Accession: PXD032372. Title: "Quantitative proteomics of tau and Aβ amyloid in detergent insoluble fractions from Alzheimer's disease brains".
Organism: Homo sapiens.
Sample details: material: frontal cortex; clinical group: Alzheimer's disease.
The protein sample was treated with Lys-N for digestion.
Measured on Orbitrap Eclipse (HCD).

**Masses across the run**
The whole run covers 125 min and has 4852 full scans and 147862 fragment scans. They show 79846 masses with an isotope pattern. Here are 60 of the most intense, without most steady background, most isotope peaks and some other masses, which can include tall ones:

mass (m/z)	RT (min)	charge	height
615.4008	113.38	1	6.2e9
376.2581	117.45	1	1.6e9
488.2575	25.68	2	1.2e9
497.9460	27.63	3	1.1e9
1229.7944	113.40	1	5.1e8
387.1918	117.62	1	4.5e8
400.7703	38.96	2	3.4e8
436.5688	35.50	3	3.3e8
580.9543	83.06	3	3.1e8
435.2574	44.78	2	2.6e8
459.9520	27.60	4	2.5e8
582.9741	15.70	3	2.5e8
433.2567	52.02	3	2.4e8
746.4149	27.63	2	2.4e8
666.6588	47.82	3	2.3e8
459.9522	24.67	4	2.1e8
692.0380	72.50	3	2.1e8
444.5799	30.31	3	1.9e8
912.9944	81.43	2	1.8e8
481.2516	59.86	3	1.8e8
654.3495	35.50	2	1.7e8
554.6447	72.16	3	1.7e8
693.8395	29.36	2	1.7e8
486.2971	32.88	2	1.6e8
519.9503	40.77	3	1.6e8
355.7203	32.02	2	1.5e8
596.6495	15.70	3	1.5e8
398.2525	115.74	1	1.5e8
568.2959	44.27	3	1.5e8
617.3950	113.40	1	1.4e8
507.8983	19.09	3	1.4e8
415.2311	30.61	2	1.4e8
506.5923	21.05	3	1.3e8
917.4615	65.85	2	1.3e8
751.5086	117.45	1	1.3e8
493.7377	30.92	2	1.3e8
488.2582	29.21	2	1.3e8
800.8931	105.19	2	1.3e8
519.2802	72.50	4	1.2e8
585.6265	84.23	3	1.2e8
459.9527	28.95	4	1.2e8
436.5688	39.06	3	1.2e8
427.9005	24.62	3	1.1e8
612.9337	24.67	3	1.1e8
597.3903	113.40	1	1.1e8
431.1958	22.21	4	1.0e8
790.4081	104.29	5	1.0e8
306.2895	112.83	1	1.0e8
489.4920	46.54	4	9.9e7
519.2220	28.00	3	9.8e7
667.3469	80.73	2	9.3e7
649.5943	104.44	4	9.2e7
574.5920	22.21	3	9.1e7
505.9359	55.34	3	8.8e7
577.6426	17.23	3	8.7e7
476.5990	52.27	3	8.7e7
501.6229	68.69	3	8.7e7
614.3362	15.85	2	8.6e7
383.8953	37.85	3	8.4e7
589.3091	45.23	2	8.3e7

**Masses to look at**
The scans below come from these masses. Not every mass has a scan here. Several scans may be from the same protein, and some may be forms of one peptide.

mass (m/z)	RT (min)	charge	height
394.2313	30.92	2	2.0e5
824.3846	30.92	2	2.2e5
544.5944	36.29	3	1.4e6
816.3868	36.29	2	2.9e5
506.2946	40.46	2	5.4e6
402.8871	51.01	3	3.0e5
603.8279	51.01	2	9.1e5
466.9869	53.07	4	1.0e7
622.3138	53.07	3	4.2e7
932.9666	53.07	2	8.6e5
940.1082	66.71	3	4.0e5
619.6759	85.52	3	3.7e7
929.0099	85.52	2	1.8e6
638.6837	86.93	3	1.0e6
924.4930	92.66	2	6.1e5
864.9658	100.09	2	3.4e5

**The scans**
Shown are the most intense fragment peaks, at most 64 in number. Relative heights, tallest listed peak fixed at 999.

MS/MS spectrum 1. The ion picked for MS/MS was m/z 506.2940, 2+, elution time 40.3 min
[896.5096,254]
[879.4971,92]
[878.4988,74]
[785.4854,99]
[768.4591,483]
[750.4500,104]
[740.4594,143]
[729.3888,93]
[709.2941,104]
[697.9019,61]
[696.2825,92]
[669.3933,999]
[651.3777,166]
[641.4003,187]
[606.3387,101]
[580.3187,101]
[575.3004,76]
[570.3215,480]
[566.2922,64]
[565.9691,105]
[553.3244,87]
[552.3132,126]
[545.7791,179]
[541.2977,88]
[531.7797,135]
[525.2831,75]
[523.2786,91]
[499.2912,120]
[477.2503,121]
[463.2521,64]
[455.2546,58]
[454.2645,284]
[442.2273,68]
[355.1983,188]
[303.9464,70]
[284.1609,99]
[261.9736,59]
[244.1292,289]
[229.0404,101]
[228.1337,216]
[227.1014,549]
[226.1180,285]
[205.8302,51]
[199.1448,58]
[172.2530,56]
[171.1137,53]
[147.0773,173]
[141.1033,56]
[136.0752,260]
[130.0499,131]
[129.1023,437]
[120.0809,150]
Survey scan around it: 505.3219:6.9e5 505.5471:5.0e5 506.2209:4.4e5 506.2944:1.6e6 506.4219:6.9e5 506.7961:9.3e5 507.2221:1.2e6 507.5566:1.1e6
Peak identities: y2 at 244.13 | b5 at 499.29 | b6 at 570.32 | b7 at 669.39 | b8 at 768.46 | b9 at 896.51 | y2-H2O at 226.12 | y2-NH3 at 227.10 | b6-H2O at 552.31 | b7-H2O at 651.38 | b8-H2O at 750.45 | b9-H2O at 878.50 | b9-NH3 at 879.50 | a7 at 641.40 | int VA at 171.11 | int VV at 199.14 | int VQ at 228.13 | int PSV at 284.16 | int PSVA at 355.20 | int PSVAV at 454.26
Peptide: KSPSVAVVQP, near certain

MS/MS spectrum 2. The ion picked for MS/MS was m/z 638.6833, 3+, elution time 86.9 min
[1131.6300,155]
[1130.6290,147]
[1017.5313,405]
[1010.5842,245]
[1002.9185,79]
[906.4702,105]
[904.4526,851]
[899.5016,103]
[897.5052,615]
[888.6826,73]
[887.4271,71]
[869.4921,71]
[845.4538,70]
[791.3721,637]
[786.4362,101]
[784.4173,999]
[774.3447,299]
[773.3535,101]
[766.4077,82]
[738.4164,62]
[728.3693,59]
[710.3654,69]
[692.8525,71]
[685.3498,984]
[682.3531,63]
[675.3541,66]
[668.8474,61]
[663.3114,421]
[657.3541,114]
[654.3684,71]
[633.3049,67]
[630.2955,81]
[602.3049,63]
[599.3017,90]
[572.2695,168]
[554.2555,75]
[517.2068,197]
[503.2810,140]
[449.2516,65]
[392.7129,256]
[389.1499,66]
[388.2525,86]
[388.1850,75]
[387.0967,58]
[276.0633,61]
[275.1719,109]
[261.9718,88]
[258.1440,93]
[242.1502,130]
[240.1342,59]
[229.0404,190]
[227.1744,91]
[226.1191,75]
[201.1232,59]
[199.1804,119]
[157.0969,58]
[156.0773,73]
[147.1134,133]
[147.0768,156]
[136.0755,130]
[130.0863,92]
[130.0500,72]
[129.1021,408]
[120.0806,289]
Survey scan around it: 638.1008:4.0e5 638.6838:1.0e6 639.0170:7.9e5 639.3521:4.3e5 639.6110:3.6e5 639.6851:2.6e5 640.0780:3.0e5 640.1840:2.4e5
Peak identities: y1 at 147.11 | y2 at 275.17 | y3 at 388.25 | y4 at 503.28 | y5 at 663.31 | y6 at 791.37 | y7 at 904.45 | y8 at 1017.53 | y9 at 1130.63 | b3 at 388.19 | b5 at 572.27 | b6 at 685.35 | b7 at 784.42 | b7^2 at 392.71 | b8 at 897.51 | b8^2 at 449.25 | b9 at 1010.58 | y1-H2O at 129.10 | y1-NH3 at 130.09 | y2-NH3 at 258.14 | y6-H2O at 773.35 | y6-NH3 at 774.34 | y7-NH3 at 887.43 | b5-H2O at 554.26 | b7-H2O at 766.41 | a6 at 657.35 | int LL-CO at 199.18 | int SI at 201.12 | int LL at 227.17 | int LQ at 242.15 | int C[Carbamidomethyl]D at 276.06 | int C[Carbamidomethyl]DI at 389.15 | int LQC[Carbamidomethyl]D at 517.21 | y9 13C at 1131.63
Peptide: KSD[Carbamidomethyl]PSIVLLLQC[Carbamidomethyl]DIQK, toss-up; or [Carbamidomethyl]-KSDPSIVLLLQC[Carbamidomethyl]DIQK, long shot; or K[Carbamidomethyl]SDPSIVLLLQC[Carbamidomethyl]DIQK, long shot

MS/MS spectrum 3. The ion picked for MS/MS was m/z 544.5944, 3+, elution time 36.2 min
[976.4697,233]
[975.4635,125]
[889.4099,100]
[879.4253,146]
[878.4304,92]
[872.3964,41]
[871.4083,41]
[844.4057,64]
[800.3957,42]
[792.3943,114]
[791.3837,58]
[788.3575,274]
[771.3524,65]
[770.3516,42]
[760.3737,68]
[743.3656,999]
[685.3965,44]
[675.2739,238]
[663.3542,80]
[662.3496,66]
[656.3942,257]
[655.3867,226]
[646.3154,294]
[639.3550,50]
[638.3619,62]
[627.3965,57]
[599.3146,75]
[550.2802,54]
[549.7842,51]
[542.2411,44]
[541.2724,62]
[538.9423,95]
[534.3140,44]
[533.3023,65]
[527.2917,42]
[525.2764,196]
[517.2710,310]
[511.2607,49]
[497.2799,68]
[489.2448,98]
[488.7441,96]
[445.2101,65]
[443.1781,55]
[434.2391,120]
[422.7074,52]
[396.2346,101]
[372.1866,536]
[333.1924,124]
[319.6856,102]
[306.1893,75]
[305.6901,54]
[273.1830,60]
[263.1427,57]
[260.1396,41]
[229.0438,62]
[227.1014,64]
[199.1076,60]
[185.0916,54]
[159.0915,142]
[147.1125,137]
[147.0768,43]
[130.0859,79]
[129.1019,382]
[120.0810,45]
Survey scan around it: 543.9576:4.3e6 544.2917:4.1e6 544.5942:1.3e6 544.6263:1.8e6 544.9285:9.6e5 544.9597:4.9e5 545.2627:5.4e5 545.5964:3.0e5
Peak identities: y4 at 517.27 | y5 at 646.32 | y6 at 743.37 | y6^2 at 372.19 | y7 at 844.41 | y7^2 at 422.71 | b2 at 260.14 | b6 at 675.27 | b7 at 788.36 | b8 at 889.41 | b8^2 at 445.21 | b7-H2O at 770.35 | b8-H2O at 871.41 | b8-NH3 at 872.40 | int TP at 199.11 | int PE at 227.10 | int PEQR at 511.26
Peptide: KMNEDGLTPEQRVD, very likely
Further peaks fit a co-eluting peptide: KRELQPSEEVTWK/3 at m/z 543.96, with y1 at 147.11 | y2 at 333.19 | y3 at 434.24 | y4 at 533.30 | b5 at 655.39 | y5 at 662.35

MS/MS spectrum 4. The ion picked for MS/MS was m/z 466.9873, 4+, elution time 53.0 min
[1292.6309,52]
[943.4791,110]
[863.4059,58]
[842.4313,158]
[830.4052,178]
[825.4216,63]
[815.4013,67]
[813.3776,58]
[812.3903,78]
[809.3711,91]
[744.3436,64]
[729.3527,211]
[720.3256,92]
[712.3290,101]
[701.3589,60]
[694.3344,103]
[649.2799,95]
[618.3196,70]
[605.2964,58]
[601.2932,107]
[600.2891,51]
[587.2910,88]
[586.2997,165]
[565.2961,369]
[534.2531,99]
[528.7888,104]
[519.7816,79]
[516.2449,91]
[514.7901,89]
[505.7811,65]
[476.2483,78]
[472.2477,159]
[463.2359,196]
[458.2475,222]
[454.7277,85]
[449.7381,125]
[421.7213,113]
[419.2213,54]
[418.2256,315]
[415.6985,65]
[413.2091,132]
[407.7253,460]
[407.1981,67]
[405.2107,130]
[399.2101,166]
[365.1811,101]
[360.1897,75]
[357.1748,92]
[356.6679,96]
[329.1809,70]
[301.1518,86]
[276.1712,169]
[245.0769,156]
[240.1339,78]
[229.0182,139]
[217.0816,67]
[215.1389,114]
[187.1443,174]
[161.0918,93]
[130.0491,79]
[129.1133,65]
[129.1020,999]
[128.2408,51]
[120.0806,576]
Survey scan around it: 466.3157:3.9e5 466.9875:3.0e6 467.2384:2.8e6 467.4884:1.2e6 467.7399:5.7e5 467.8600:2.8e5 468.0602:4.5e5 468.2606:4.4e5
Peak identities: y2 at 161.09 | y4 at 418.23 | y5 at 565.30 | y6 at 694.33 | y7 at 809.37 | b5 at 601.29 | b5^2 at 301.15 | b6 at 729.35 | b6^2 at 365.18 | b7 at 842.43 | b7^2 at 421.72 | b8 at 943.48 | b8^2 at 472.25 | b9^2 at 528.79 | b10^2 at 586.30 | b6-NH3 at 712.33 | b6-NH3^2 at 356.67 | b7-NH3 at 825.42 | b7-NH3^2 at 413.21 | b8-H2O^2 at 463.24 | b9-H2O^2 at 519.78 | a6 at 701.36 | int IT-CO at 187.14 | int IT at 215.14 | int DE-CO at 217.08 | int DE at 245.08 | int FK at 276.17 | int KEA at 329.18 | int DQI at 357.17 | int EFK at 405.21 | int FKEA at 476.25 | int EFKE at 534.25 | Imm-F at 120.08
Peptide: KNKDDQITLDEFKEAA, near certain

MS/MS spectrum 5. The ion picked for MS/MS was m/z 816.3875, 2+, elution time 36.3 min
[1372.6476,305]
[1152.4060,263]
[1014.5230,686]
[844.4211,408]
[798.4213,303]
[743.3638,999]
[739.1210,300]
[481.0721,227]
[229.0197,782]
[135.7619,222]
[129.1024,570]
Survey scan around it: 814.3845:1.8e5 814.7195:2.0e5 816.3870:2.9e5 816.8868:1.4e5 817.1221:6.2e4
Peak identities: y6 at 743.36 | y7 at 844.42 | y9 at 1014.52 | y12 at 1372.65
Peptide: KMNEDGLTPEQRVD, very likely

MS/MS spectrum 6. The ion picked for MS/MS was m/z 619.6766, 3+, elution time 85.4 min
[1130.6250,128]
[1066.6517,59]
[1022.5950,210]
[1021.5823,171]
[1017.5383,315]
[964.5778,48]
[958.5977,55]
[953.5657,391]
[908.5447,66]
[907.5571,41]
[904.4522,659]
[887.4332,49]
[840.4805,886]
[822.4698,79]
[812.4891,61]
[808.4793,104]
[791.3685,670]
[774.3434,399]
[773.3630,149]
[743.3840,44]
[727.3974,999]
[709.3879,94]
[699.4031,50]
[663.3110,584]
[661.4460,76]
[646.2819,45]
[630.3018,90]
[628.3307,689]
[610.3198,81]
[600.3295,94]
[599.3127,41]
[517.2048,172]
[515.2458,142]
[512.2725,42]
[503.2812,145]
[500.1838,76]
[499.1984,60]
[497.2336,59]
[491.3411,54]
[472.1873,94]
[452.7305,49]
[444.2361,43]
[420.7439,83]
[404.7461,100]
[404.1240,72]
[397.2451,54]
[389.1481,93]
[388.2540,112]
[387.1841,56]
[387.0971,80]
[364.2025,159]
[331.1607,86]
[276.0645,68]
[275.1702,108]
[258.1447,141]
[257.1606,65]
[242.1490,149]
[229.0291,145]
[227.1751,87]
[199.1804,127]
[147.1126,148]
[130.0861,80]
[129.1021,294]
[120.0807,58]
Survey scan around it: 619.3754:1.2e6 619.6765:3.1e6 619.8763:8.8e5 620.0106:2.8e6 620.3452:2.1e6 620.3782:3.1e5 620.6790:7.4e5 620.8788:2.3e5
Peak identities: y1 at 147.11 | y2 at 275.17 | y3 at 388.25 | y4 at 503.28 | y5 at 663.31 | y6 at 791.37 | y7 at 904.45 | y7^2 at 452.73 | y8 at 1017.54 | y9 at 1130.63 | b3 at 331.16 | b5 at 515.25 | b6 at 628.33 | b7 at 727.40 | b7^2 at 364.20 | b8 at 840.48 | b8^2 at 420.74 | b9 at 953.57 | b10 at 1066.65 | y1-H2O at 129.10 | y1-NH3 at 130.09 | y2-H2O at 257.16 | y2-NH3 at 258.14 | y5-NH3 at 646.28 | y6-H2O at 773.36 | y6-NH3 at 774.34 | y6-H2O^2 at 387.18 | y7-NH3 at 887.43 | b5-H2O at 497.23 | b6-H2O at 610.32 | b7-H2O at 709.39 | b8-H2O at 822.47 | a7 at 699.40 | a8 at 812.49 | int LL-CO at 199.18 | int LL at 227.18 | int LQ at 242.15 | int C[Carbamidomethyl]D at 276.06 | int C[Carbamidomethyl]DI at 389.15 | int PSIV at 397.25 | int QC[Carbamidomethyl]D at 404.12 | int LQC[Carbamidomethyl]D at 517.20
Peptide: KSDPSIVLLLQC[Carbamidomethyl]DIQK, near certain

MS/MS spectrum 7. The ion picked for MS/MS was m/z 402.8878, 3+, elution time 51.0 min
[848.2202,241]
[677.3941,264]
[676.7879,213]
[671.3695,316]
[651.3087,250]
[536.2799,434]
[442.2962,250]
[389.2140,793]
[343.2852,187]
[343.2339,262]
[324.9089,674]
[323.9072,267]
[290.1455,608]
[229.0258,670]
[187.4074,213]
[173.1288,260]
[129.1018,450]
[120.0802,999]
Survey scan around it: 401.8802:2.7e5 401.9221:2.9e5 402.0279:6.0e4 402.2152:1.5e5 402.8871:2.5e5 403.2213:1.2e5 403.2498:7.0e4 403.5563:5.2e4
Peak identities: y2 at 290.15 | y3 at 389.21 | y4 at 536.28 | y5 at 651.31 | b3 at 343.23 | b6 at 671.37 | Imm-F at 120.08
Peptide: KLTVNDFVRD, near certain

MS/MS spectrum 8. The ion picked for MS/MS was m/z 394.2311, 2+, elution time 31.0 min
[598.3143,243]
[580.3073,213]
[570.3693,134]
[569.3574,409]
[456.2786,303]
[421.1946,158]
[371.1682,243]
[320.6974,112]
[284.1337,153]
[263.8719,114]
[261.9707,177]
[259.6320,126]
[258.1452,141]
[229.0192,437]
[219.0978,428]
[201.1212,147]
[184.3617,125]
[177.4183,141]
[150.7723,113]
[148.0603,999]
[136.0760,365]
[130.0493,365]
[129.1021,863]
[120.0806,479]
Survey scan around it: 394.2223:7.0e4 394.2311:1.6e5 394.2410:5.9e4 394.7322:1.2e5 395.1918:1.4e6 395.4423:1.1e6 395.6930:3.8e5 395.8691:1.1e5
Peak identities: y1 at 148.06 | y2 at 219.10 | b2 at 258.15 | b4 at 456.28 | b5 at 569.36 | y1-H2O at 130.05
Peptide: KEVVLAE, likely

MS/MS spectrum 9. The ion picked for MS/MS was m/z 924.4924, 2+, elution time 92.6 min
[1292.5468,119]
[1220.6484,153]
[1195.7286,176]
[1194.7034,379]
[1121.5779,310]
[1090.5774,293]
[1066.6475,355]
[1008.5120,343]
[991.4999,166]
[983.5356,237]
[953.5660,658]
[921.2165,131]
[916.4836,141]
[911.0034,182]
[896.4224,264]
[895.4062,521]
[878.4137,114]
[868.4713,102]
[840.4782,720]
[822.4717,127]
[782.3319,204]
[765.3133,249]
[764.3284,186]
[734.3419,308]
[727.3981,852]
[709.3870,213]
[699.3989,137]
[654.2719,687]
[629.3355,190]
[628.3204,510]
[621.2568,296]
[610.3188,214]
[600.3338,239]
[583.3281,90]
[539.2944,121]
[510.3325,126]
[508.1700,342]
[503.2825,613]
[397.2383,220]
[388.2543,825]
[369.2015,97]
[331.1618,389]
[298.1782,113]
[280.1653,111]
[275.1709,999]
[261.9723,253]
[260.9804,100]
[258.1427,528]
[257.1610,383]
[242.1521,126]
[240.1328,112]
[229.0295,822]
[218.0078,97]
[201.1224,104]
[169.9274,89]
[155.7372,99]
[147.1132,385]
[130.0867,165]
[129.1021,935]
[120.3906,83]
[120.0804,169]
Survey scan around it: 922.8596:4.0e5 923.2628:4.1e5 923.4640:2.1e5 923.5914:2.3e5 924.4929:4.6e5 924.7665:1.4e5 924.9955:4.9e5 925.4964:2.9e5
Against scan 6, this peptide measures about 9.04 Da lighter. Recurring here: scan 6's b7, b8, b9, b10, y1, y2, y3 and y4. Moved by the same mass: that scan's y5 to 654.27, y6 to 782.33, y7 to 895.41, y8 to 1008.51, y9 to 1121.58.
Peak identities: y1 at 147.11 | y2 at 275.17 | y3 at 388.25 | y4 at 503.28 | y5 at 654.27 | y6 at 782.33 | y7 at 895.41 | y8 at 1008.51 | y9 at 1121.58 | y10 at 1220.65 | b3 at 331.16 | b6 at 628.32 | b7 at 727.40 | b8 at 840.48 | b9 at 953.57 | b10 at 1066.65 | b11 at 1194.70 | y1-H2O at 129.10 | y1-NH3 at 130.09 | y2-H2O at 257.16 | y2-NH3 at 258.14 | y6-H2O at 764.33 | y6-NH3 at 765.31 | b6-H2O at 610.32 | b7-H2O at 709.39 | b8-H2O at 822.47 | a6 at 600.33 | a7 at 699.40 | int SI at 201.12 | int LQC[Trioxidation]D at 508.17
Peptide: KSDPSIVLLLQC[Trioxidation]DIQK, very likely

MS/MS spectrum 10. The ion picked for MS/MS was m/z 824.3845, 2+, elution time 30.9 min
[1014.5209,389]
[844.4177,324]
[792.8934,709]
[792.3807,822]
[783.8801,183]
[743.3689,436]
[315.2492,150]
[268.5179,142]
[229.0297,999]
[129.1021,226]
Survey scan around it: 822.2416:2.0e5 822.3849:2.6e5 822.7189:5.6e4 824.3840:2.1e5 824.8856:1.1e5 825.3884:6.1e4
Compared with scan 5, this peptide measures about 15.99 Da heavier. Shared peaks include that scan's y6, y7 and y9.
Peak identities: y6 at 743.37 | y7 at 844.42 | y9 at 1014.52
Peptide: KM[Oxidation]NEDGLTPEQRVD, toss-up

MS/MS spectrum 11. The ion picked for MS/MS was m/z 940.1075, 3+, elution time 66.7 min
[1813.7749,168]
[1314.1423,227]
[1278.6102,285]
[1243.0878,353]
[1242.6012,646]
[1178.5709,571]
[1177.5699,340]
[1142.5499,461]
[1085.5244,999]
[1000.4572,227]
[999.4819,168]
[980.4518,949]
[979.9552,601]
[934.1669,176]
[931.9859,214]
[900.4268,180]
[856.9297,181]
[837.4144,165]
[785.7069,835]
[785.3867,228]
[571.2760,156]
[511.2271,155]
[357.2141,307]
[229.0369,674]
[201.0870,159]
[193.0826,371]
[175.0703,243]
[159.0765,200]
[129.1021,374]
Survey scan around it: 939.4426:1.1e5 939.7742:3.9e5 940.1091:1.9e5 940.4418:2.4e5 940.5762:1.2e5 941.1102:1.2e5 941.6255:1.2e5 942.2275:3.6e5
Peak identities: y2 at 193.08 | b3 at 357.21 | b15^2 at 900.43 | b16^2 at 980.45 | b18^2 at 1085.52 | b19^2 at 1142.55 | b21^2 at 1242.60 | y2-H2O at 175.07
Peptide: KDIPN[Deamidated]ENEAQFQIRDC[Carbamidomethyl]PLNAEAASS, long shot; or KDIPNEN[Deamidated]EAQFQIRDC[Carbamidomethyl]PLNAEAASS, long shot; or KDIPNENEAQFQ[Deamidated]IRDC[Carbamidomethyl]PLNAEAASS, long shot; or KDIPNENEAQ[Deamidated]FQIRDC[Carbamidomethyl]PLNAEAASS, long shot

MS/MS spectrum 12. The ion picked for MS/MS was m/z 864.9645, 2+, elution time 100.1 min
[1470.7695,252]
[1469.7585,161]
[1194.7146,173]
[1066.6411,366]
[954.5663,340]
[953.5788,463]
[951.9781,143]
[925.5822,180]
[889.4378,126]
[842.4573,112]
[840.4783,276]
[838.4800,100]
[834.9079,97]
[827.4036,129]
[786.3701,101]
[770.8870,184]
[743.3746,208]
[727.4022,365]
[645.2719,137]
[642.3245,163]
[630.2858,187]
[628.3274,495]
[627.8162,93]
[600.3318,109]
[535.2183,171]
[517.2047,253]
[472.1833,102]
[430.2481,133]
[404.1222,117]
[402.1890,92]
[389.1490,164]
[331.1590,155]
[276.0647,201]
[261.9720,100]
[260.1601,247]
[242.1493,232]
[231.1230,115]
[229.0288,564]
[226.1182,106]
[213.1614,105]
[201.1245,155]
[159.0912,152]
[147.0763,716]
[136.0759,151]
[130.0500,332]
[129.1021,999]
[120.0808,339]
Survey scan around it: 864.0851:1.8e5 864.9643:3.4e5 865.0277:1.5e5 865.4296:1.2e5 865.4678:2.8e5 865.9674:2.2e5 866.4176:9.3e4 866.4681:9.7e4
Relative to scan 6, the neutral mass is about 128.09 Da lighter. Shared peaks include scan 6's b3, b6, b7, b8, b9 and b10. Shifted by that mass: that scan's y2 to 147.08 (y1 here), y3 to 260.16 (y2 here), y5 to 535.22 (y4 here), y8 to 889.44 (y7 here).
Peak identities: y1 at 147.08 | y2 at 260.16 | y4 at 535.22 | y7 at 889.44 | b3 at 331.16 | b6 at 628.33 | b7 at 727.40 | b8 at 840.48 | b9 at 953.58 | b10 at 1066.64 | b11 at 1194.71 | b13 at 1469.76 | y1-NH3 at 130.05 | y2-H2O at 242.15 | y4-H2O at 517.20 | y5-H2O at 645.27 | a6 at 600.33 | int SI at 201.12 | int IV at 213.16 | int C[Carbamidomethyl]D at 276.06 | int C[Carbamidomethyl]DI at 389.15 | int QC[Carbamidomethyl]D at 404.12 | b13 13C at 1470.77
Peptide: KSDPSIVLLLQC[Carbamidomethyl]DIQ, near certain

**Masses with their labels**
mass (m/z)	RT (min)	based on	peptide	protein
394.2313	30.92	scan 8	KEVVLAE (uncertain)	AP1B1, if the peptide is right
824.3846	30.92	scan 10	KM[Oxidation]NEDGLTPEQRVD (uncertain)	VSNL1, if the peptide is right
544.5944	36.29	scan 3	KMNEDGLTPEQRVD	VSNL1
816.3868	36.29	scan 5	KMNEDGLTPEQRVD	VSNL1
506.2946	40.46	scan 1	KSPSVAVVQP	SLC25A12
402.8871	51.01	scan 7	KLTVNDFVRD	SLC25A12 (or a close relative)
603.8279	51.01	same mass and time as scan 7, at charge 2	KLTVNDFVRD	SLC25A12 (or a close relative)
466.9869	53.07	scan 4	KNKDDQITLDEFKEAA	VSNL1
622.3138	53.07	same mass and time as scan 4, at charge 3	KNKDDQITLDEFKEAA	VSNL1
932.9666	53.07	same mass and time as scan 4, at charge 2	KNKDDQITLDEFKEAA	VSNL1
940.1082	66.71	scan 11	KDIPN[Deamidated]ENEAQFQIRDC[Carbamidomethyl]PLNAEAASS (only a guess)	AP1B1, if the peptide is right
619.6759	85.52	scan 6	KSDPSIVLLLQC[Carbamidomethyl]DIQK	VSNL1
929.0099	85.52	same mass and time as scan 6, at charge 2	KSDPSIVLLLQC[Carbamidomethyl]DIQK	VSNL1
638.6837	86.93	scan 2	KSD[Carbamidomethyl]PSIVLLLQC[Carbamidomethyl]DIQK (only a guess)	VSNL1, if the peptide is right
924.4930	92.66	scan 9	KSDPSIVLLLQC[Trioxidation]DIQK	VSNL1
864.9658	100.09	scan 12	KSDPSIVLLLQC[Carbamidomethyl]DIQ	VSNL1

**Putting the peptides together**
- Scans 1 and 7: 2 peptides of Electrogenic aspartate/glutamate antiporter SLC25A12, mitochondrial (SLC25A12, O75746). These scans cover residues 406-415 and 661-670 of its 678 residues. 1 of the peptides could also come from a close relative.
- Scans 3, 4, 5, 6, 9 and 12: 4 peptides of Visinin-like protein 1 (VSNL1, P62760). These scans cover residues 139-152 and 160-191 of its 191 residues. Scans 2 and 10 may belong here too.